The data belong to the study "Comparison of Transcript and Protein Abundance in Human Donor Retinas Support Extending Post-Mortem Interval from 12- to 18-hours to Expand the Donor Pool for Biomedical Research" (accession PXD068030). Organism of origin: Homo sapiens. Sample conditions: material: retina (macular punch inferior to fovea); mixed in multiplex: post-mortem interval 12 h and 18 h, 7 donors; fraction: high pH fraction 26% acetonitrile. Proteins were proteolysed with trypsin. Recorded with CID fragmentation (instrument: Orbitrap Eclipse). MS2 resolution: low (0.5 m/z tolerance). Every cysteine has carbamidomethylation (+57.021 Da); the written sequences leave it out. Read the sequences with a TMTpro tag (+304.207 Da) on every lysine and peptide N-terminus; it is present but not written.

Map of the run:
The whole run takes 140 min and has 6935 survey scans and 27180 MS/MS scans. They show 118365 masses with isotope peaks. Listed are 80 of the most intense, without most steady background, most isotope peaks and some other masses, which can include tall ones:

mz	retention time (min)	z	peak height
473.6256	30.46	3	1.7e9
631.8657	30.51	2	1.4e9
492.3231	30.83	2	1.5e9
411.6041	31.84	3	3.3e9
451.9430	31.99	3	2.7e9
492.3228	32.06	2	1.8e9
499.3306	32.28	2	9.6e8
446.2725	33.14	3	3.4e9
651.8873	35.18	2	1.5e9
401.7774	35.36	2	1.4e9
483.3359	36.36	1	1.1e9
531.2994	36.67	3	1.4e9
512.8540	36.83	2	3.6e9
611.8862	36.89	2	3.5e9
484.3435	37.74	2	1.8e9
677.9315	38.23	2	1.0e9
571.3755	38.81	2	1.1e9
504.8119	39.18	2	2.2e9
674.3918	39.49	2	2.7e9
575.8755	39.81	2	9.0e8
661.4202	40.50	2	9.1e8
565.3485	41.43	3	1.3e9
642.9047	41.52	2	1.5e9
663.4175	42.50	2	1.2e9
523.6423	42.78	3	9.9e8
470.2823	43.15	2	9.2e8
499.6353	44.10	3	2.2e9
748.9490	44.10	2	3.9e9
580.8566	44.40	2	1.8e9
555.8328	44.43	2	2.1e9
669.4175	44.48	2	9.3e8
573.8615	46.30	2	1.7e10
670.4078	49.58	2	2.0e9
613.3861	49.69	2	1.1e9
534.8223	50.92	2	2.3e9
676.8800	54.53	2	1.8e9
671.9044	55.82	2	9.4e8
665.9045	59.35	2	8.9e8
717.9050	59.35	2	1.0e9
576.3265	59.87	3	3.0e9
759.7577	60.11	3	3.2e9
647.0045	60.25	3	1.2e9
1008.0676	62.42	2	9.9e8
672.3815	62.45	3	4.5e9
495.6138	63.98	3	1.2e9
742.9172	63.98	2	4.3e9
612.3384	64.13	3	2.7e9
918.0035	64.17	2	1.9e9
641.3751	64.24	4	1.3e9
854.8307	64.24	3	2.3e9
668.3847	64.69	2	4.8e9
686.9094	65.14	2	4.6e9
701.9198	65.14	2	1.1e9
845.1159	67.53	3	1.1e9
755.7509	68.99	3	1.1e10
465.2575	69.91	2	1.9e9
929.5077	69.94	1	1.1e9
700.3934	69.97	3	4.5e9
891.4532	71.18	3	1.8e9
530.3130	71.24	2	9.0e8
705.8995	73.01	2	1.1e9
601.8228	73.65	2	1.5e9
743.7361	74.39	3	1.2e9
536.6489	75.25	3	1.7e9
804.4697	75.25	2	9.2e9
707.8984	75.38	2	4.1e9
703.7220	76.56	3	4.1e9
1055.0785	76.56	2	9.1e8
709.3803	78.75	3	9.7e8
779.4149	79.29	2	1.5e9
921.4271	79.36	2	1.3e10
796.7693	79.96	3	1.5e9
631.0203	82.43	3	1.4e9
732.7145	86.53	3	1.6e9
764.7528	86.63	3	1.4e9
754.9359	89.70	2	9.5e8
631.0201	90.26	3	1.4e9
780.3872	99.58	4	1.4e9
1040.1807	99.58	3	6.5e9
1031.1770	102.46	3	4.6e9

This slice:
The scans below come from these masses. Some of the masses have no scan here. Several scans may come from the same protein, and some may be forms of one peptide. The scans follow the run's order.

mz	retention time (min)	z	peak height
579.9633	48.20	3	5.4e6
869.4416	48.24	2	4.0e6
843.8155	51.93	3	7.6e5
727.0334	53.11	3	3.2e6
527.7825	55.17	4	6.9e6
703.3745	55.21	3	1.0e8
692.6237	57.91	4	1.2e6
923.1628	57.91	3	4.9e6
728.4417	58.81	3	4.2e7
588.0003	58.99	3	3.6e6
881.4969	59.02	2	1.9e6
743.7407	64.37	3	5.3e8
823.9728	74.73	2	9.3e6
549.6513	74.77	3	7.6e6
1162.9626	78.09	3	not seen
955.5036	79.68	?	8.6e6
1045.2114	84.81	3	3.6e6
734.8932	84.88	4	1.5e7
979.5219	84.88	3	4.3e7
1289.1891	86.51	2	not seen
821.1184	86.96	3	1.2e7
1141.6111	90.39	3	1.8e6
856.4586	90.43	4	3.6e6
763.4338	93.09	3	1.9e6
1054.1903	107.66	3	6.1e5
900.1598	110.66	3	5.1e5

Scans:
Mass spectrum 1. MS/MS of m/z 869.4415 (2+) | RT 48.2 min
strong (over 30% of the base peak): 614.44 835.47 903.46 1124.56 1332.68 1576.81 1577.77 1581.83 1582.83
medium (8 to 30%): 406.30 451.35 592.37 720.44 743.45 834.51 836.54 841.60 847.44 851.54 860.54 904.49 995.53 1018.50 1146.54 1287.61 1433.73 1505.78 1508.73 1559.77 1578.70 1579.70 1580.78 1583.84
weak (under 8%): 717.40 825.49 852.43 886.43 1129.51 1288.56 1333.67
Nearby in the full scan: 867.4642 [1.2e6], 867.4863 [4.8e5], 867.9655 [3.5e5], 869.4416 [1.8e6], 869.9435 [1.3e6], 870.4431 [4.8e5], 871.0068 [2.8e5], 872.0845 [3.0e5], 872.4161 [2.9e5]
Fragment matches: 451.35 = y1, 614.44 = y2, 743.45 = y3, 903.46 = y4, 1018.50 = y5, 1146.54 = y6, 1332.68 = y7, 406.30 = b1, 592.37 = b2, 720.44 = b3, 835.47 = b4, 995.53 = b5, 1124.56 = b6, 1287.61 = b7, 886.43 = y4-NH3, 1129.51 = y6-NH3, 860.54 = precursor-H2O^2+, 836.54 = b4 isotope, 904.49 = y4 isotope, 1288.56 = b7 isotope, 1333.67 = y7 isotope
Call: TWQDCEYK - almost certain, 99%

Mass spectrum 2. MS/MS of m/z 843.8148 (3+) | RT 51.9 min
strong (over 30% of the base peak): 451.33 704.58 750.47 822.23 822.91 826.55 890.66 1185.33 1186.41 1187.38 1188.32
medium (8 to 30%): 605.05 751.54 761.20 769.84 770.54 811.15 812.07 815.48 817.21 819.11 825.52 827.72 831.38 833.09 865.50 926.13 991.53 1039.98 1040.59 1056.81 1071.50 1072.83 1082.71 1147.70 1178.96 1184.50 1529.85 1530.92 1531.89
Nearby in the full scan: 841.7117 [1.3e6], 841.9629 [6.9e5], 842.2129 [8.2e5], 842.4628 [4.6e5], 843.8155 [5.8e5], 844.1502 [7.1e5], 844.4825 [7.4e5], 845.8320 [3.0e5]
Fragment matches: 451.33 = y1, 750.47 = y4, 865.50 = y5, 769.84 = y8^2+, 1056.81 = y14^2+, 991.53 = b7, 833.09 = b10^2+, 890.66 = b11^2+, 926.13 = b12^2+, 1039.98 = b14^2+, 761.20 = y8-H2O^2+, 751.54 = y4 isotope
Call: LGGSQEDQIKN[+0.9840]AIDK - almost certain, 99%

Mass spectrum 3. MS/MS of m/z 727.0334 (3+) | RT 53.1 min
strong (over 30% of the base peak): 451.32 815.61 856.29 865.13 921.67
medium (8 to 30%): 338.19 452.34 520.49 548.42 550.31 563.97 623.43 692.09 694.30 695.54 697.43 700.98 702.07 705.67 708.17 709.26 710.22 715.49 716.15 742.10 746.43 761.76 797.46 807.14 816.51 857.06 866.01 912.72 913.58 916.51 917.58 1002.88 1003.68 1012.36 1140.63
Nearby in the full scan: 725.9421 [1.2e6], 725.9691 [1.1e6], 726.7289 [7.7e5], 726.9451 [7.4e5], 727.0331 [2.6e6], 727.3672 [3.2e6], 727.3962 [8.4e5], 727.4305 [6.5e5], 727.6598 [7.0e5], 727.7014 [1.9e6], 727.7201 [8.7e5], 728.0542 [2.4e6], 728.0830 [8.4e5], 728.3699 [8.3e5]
Fragment matches: 338.19 = y2, 451.32 = y3, 550.31 = y4, 697.43 = y5, 1140.63 = y9, 692.09 = y11^2+, 856.29 = y14^2+, 797.46 = b4, 563.97 = b7^2+, 742.10 = b10^2+, 815.61 = b11^2+, 865.13 = b12^2+, 921.67 = b13^2+, 1002.88 = b14^2+, 912.72 = b13-H2O^2+, 452.34 = y3 isotope
Call: YNSQNQSNNQFVLYR - almost certain, 99%

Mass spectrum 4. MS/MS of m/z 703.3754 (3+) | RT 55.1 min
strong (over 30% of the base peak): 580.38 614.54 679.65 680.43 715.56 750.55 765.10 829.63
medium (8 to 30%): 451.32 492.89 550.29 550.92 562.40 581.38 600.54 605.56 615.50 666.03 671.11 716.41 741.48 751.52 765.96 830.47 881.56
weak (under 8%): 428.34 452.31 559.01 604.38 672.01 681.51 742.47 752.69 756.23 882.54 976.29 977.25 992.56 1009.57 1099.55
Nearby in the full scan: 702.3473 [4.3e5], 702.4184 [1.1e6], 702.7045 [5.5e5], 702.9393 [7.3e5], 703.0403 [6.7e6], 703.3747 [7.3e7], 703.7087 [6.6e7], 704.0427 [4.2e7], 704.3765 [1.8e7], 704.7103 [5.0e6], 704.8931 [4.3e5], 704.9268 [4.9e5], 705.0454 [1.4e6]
Fragment matches: 451.32 = y1, 580.38 = y2, 750.55 = y4, 881.56 = y5, 1009.57 = y6, 604.38 = b2, 741.48 = b3, 428.34 = b4^2+, 492.89 = b5^2+, 1099.55 = b6, 550.29 = b6^2+, 614.54 = b7^2+, 715.56 = b9^2+, 765.10 = b10^2+, 829.63 = b11^2+, 562.40 = y2-H2O, 992.56 = y6-NH3, 605.56 = b7-H2O^2+, 671.11 = b8-H2O^2+, 679.65 = y3 or b8^2+, 452.31 = y1 isotope, 581.38 = y2 isotope, 742.47 = b3 isotope, 751.52 = y4 isotope, 882.54 = y5 isotope
Call: WLHNEDQMAVEK - almost certain, 99%

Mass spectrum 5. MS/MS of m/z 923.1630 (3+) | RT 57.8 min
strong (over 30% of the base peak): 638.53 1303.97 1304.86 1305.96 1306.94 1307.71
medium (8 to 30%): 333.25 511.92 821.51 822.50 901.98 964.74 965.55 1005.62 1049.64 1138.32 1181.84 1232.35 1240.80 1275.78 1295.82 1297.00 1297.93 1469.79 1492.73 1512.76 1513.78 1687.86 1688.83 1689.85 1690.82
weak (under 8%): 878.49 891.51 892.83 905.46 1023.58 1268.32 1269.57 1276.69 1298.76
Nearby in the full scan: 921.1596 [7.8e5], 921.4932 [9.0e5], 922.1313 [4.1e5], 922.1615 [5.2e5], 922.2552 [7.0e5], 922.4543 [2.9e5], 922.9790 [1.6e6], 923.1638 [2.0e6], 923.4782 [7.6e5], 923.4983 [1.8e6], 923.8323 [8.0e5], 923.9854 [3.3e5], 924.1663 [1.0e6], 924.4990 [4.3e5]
Fragment matches: 511.92 = y9^2+, 1275.78 = y12, 638.53 = y12^2+, 901.98 = y17^2+, 1138.32 = y21^2+, 1181.84 = y22^2+, 878.49 = b5, 1492.73 = b11, 1297.00 = b22^2+, 821.51 = y7-NH3, 1005.62 = y9-NH3, 1687.86 = y16-H2O, 892.83 = y17-H2O^2+
Call: TSPCQSPTISEGPVPSLPIRPSR - highly likely, 90%

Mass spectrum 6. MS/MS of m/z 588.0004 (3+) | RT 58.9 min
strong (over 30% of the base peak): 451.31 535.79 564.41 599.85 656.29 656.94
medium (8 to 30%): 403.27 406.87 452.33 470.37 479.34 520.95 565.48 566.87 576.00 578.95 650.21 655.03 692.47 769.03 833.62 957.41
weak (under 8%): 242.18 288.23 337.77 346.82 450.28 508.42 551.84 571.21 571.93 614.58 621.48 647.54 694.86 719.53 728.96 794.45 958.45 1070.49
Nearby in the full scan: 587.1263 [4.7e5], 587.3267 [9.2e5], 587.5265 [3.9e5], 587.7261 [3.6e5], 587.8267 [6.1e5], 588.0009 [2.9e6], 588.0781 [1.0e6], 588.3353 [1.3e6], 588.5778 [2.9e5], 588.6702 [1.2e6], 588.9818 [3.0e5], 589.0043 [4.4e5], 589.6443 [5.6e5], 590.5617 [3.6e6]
Fragment matches: 451.31 = y1, 564.41 = y2, 692.47 = y3, 346.82 = y3^2+, 403.27 = y4^2+, 650.21 = y8^2+, 794.45 = b5, 957.41 = b6, 479.34 = b6^2+, 1070.49 = b7, 599.85 = b8^2+, 656.29 = b9^2+, 470.37 = b6-H2O^2+, 647.54 = b9-H2O^2+, 535.79 = b7^2+ or y6^2+, 452.33 = y1 isotope, 565.48 = y2 isotope, 958.45 = b6 isotope
Call: SADDTYLQLK - almost certain, 99%

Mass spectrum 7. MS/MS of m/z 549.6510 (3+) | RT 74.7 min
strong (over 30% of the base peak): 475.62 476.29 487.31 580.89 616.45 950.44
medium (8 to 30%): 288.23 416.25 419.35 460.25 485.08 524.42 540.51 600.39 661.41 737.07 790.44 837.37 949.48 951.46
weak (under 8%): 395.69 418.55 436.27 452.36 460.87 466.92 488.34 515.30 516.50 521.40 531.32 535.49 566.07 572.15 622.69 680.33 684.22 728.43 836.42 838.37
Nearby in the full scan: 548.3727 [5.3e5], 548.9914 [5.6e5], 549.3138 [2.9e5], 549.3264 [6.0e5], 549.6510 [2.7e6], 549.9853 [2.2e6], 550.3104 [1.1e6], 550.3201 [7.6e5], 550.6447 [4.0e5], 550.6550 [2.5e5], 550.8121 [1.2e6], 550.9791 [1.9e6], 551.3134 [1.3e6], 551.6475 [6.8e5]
Fragment matches: 288.23 = y2, 416.25 = y3, 487.31 = y4, 600.39 = y5, 728.43 = y6, 661.41 = b4, 790.44 = b5, 460.25 = b6^2+, 524.42 = b7^2+, 580.89 = b8^2+, 616.45 = b9^2+, 680.33 = b10^2+, 737.07 = b11^2+, 515.30 = b7-H2O^2+, 488.34 = y4 isotope
Call: IGSVEEQLAQLR - almost certain, 99%

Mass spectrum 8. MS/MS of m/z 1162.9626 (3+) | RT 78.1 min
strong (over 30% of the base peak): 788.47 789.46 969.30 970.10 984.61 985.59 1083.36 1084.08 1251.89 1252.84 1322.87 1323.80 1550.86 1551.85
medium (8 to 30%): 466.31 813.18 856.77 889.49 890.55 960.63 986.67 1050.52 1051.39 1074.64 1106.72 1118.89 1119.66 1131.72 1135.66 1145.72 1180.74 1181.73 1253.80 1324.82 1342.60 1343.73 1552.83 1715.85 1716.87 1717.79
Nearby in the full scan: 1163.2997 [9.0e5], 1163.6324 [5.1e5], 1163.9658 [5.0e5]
Fragment matches: 466.31 = y4, 788.47 = y7, 889.49 = y8, 1131.72 = y10, 1342.60 = y12, 813.18 = y15^2+, 856.77 = y16^2+, 969.30 = y18^2+, 1083.36 = y20^2+, 1118.89 = y21^2+, 984.61 = b6, 1180.74 = b8, 1251.89 = b9, 1322.87 = b10, 1550.86 = b12, 789.46 = y7 isotope, 985.59 = b6 isotope, 1181.73 = b8 isotope, 1323.80 = b10 isotope, 1343.73 = y12 isotope, 1551.85 = b12 isotope
Call: LQEPLVPVAAPMPQSGPQPNLETPPQPPPR - highly likely, 90%

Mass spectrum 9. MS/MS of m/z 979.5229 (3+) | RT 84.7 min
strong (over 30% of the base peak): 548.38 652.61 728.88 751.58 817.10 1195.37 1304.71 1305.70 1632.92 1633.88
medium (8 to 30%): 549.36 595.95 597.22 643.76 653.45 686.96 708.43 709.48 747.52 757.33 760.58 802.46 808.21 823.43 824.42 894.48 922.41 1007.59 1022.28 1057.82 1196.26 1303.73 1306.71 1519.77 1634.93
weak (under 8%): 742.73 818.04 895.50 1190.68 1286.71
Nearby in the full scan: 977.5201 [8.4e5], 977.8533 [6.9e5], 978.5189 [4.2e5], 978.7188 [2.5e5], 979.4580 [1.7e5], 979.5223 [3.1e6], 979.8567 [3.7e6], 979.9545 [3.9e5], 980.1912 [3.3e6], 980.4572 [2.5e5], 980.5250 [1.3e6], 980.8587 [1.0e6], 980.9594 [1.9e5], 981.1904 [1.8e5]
Fragment matches: 548.38 = y2, 708.43 = y3, 823.43 = y4, 894.48 = y5, 1007.59 = y6, 1304.71 = y9, 747.52 = b4, 1190.68 = b8, 595.95 = b8^2+, 1303.73 = b9, 1519.77 = b11, 760.58 = b11^2+, 1632.92 = b12, 817.10 = b12^2+, 1022.28 = b16^2+, 1057.82 = b17^2+, 1195.37 = b19^2+, 686.96 = b10-H2O^2+, 751.58 = b11-H2O^2+, 549.36 = y2 isotope, 824.42 = y4 isotope, 895.50 = y5 isotope, 1305.70 = y9 isotope
Call: TLDLSNNQLSEIPAELADCPK - almost certain, 99%

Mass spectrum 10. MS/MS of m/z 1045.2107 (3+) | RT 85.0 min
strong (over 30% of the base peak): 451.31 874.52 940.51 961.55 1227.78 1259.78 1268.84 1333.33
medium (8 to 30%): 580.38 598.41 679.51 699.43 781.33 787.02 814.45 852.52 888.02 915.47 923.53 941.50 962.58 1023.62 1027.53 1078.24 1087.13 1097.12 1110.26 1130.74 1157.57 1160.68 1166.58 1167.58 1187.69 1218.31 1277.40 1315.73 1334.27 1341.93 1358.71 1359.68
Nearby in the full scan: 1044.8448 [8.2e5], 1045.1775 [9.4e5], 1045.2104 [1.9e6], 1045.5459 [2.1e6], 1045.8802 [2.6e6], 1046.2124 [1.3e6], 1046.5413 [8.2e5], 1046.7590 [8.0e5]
Fragment matches: 451.31 = y1, 598.41 = y2, 699.43 = y3, 814.45 = y4, 915.47 = y5, 1157.57 = y7, 1087.13 = y17^2+, 1130.74 = y18^2+, 874.52 = b6, 961.55 = b7, 1187.69 = b9, 1315.73 = b10, 923.53 = b16^2+, 1110.26 = b19^2+, 1160.68 = b20^2+, 1218.31 = b21^2+, 1268.84 = b22^2+, 580.38 = y2-H2O, 1027.53 = y6-NH3, 1078.24 = y17-H2O^2+, 1259.78 = b22-H2O^2+, 1333.33 = b23-H2O^2+, 962.58 = b7 isotope
Call: AIGSQLSPEQGSSGIEMLETDTFK - highly likely, 90%

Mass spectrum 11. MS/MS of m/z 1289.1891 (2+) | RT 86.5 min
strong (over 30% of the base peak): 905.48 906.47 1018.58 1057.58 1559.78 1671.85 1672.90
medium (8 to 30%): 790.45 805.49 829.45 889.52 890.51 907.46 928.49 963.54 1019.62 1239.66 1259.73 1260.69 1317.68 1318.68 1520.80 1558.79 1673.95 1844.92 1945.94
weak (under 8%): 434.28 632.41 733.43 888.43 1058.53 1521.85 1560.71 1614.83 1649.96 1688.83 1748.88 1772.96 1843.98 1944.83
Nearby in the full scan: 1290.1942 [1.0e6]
Fragment matches: 906.47 = y8, 1260.69 = y11, 1559.78 = y14, 1688.83 = y15, 1844.92 = y17, 434.28 = b1, 733.43 = b3, 790.45 = b4, 889.52 = b5, 1018.58 = b6, 1317.68 = b9, 1558.79 = b11, 1671.85 = b12, 888.43 = y8-H2O, 890.51 = b5 isotope, 907.46 = y8 isotope, 1318.68 = b9 isotope, 1560.71 = y14 isotope, 1672.90 = b12 isotope
Call: EIWGVEPSDLQIPPPN[+0.9840]IPRD - about even, 55%; EIWGVEPSDLQIPPPNIPRD with an M+1 precursor - less likely, 35%
A deamidated peptide is hard to tell from a heavier isotope of the unmodified one.

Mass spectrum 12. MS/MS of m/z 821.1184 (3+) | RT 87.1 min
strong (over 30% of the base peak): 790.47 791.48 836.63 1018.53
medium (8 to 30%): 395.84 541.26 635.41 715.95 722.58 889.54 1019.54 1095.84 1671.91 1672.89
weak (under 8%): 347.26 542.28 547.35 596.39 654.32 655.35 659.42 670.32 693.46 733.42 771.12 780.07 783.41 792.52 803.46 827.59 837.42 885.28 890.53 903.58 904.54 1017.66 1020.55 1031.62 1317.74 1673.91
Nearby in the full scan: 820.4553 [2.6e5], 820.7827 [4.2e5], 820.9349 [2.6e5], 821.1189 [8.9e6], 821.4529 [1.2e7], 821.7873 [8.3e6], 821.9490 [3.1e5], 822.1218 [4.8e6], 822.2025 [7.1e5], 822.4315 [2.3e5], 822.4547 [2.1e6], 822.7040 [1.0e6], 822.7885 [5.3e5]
Fragment matches: 596.39 = y5, 693.46 = y6, 347.26 = y6^2+, 903.58 = y8, 1031.62 = y9, 722.58 = y13^2+, 547.35 = b2, 733.42 = b3, 889.54 = b5, 1018.53 = b6, 1317.74 = b9, 659.42 = b9^2+, 715.95 = b10^2+, 780.07 = b11^2+, 885.28 = b13^2+, 1095.84 = b17^2+, 771.12 = b11-H2O^2+, 395.84 = y7^2+ or b4^2+, 790.47 = y7 or b4, 836.63 = y15^2+ or b12^2+, 1671.91 = y15 or b12, 890.53 = b5 isotope, 904.54 = y8 isotope, 1019.54 = b6 isotope
Call: EIWGVEPSDLQIPPPNIPR - almost certain, 99%

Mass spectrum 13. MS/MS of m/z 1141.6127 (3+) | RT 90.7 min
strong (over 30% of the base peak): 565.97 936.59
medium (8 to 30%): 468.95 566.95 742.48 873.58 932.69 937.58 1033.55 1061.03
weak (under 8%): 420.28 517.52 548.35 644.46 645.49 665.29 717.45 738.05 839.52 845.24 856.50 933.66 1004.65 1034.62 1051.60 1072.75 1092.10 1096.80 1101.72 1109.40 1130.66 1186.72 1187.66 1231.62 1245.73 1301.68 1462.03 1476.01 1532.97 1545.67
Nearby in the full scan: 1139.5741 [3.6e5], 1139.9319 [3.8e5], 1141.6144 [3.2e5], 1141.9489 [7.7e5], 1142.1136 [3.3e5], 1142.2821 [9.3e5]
Fragment matches: 548.35 = y2, 645.49 = y3, 742.48 = y4, 839.52 = y5, 420.28 = y5^2+, 936.59 = y6, 468.95 = y6^2+, 1033.55 = y7, 517.52 = y7^2+, 1130.66 = y8, 565.97 = y8^2+, 1231.62 = y9, 717.45 = b4, 873.58 = b6, 1101.72 = b8, 1245.73 = b10, 1004.65 = b16^2+, 1061.03 = b17^2+, 1096.80 = b18^2+, 1186.72 = b20-H2O^2+, 937.58 = y6 isotope, 1034.62 = y7 isotope
Call: SVLLGVDLGSMDEEEEIATPPPPPPPK - highly likely, 90%

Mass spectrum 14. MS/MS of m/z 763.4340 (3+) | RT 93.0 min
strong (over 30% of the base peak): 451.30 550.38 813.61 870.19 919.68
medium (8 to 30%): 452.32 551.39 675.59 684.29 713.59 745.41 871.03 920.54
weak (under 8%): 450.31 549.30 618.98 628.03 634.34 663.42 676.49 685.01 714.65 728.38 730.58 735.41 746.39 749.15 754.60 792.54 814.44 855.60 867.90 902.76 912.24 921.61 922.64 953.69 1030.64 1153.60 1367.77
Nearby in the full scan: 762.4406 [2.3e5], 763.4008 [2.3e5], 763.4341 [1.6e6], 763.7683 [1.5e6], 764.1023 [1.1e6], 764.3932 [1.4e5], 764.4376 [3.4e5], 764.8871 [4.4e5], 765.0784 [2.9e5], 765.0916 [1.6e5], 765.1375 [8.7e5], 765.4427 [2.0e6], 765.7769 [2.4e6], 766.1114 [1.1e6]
Fragment matches: 451.30 = y1, 550.38 = y2, 663.42 = y3, 792.54 = y4, 1153.60 = b8, 628.03 = b9^2+, 1367.77 = b10, 684.29 = b10^2+, 813.61 = b12^2+, 870.19 = b13^2+, 919.68 = b14^2+, 745.41 = b5-NH3, 618.98 = b9-H2O^2+, 675.59 = b10-H2O^2+, 452.32 = y1 isotope, 551.39 = y2 isotope, 746.39 = b5-NH3 isotope
Call: EAGISDYLTIEELVK - almost certain, 99%

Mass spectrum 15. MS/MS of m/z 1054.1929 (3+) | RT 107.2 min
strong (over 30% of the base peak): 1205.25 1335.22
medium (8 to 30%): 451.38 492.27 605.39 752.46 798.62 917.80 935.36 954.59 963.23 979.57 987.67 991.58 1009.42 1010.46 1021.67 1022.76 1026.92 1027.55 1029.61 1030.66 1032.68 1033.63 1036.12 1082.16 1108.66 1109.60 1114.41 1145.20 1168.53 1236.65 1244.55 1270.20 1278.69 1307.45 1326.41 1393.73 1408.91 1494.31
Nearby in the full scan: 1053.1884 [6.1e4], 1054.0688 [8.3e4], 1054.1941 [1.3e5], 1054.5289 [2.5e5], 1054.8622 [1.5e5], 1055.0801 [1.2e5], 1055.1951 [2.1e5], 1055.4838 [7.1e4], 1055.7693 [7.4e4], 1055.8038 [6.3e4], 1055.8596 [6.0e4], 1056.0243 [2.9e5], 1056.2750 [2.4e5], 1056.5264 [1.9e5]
Fragment matches: 492.27 = y4, 605.39 = y5, 752.46 = y6, 979.57 = y8, 1108.66 = y9, 1236.65 = y11, 1393.73 = b11, 798.62 = b13^2+, 963.23 = b16^2+, 991.58 = b17^2+, 1026.92 = b18^2+, 1205.25 = b21^2+, 1278.69 = b22^2+, 1335.22 = b23^2+, 1408.91 = b24^2+, 1082.16 = y20-H2O^2+, 1109.60 = y9 isotope
Call: TIGTMDGANVEMAEEAGAENLFIFGLR - highly likely, 90%

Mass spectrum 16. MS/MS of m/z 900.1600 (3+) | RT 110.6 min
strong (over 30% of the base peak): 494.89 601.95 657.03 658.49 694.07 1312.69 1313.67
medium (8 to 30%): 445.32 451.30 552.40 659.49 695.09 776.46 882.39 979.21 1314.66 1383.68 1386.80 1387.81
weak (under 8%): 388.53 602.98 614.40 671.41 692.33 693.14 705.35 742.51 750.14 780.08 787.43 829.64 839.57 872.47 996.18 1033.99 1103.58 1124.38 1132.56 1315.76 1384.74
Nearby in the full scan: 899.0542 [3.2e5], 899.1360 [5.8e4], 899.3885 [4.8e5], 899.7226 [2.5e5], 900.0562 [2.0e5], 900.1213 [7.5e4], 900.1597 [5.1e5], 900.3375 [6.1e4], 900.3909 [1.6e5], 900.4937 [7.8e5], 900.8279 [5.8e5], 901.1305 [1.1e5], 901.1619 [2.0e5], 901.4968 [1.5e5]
Fragment matches: 1312.69 = y12, 657.03 = y12^2+, 1383.68 = y13, 692.33 = y13^2+, 705.35 = b4, 776.46 = b5, 445.32 = b6^2+, 494.89 = b7^2+, 1103.58 = b8, 552.40 = b8^2+, 601.95 = b9^2+, 1315.76 = b10, 658.49 = b10^2+, 1386.80 = b11, 694.07 = b11^2+, 742.51 = b12^2+, 1313.67 = y12 isotope, 1384.74 = y13 isotope, 1387.81 = b11 isotope
Call: DDAVALVDVIAPPDFVLDSPIGR - about even, 60%; something unlisted - about even, 40%

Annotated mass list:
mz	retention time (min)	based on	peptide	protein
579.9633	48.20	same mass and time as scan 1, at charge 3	TWQDCEYK	KNG1
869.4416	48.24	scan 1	TWQDCEYK	KNG1
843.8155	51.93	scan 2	LGGSQEDQIKN[+0.9840]AIDK	TALDO1
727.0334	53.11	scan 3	YNSQNQSNNQFVLYR	KNG1
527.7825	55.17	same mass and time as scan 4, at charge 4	WLHNEDQMAVEK	TALDO1
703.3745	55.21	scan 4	WLHNEDQMAVEK	TALDO1
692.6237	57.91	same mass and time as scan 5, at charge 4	TSPCQSPTISEGPVPSLPIRPSR	SYNJ1
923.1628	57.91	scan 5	TSPCQSPTISEGPVPSLPIRPSR	SYNJ1
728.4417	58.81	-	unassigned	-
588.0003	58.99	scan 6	SADDTYLQLK	PLEKHA7
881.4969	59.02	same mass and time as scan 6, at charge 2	SADDTYLQLK	PLEKHA7
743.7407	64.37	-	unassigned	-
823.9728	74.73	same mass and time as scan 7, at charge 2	IGSVEEQLAQLR	KRT14 (or a close relative), a contaminant
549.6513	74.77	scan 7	IGSVEEQLAQLR	KRT14 (or a close relative), a contaminant
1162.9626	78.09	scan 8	LQEPLVPVAAPMPQSGPQPNLETPPQPPPR	SYNJ1
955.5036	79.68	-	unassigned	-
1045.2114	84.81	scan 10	AIGSQLSPEQGSSGIEMLETDTFK	TRAPPC4
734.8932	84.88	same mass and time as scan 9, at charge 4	TLDLSNNQLSEIPAELADCPK	LRRC47
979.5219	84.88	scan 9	TLDLSNNQLSEIPAELADCPK	LRRC47
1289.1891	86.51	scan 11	EIWGVEPSDLQIPPPN[+0.9840]IPRD (uncertain)	PYGB
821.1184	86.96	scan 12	EIWGVEPSDLQIPPPNIPR	PYGB
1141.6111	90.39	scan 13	SVLLGVDLGSMDEEEEIATPPPPPPPK	STIP1
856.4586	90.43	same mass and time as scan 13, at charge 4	SVLLGVDLGSMDEEEEIATPPPPPPPK	STIP1
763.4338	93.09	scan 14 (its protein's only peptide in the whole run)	EAGISDYLTIEELVK	FUCA2 (rests on one peptide)
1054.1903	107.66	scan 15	TIGTMDGANVEMAEEAGAENLFIFGLR	PYGB
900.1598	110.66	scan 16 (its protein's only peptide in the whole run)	DDAVALVDVIAPPDFVLDSPIGR (uncertain)	ACOX3, if the peptide is right (rests on one peptide)

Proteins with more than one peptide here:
- Scans 1 and 3: 2 peptides of Kininogen-1 (KNG1, P01042). These scans cover residues 44-58 and 90-97 of its 644 residues.
- Scans 2 and 4: 2 peptides of Transaldolase (TALDO1, P37837). These scans cover residues 72-86 and 296-307 of its 337 residues.
- Scans 5 and 8: 2 peptides of Synaptojanin-1 (SYNJ1, O43426). These scans cover residues 1048-1070 and 1260-1289 of its 1573 residues.
- Scans 11, 12 and 15: 3 peptides of Glycogen phosphorylase, brain form (PYGB, P11216). These scans cover residues 689-715 and 824-843 of its 843 residues.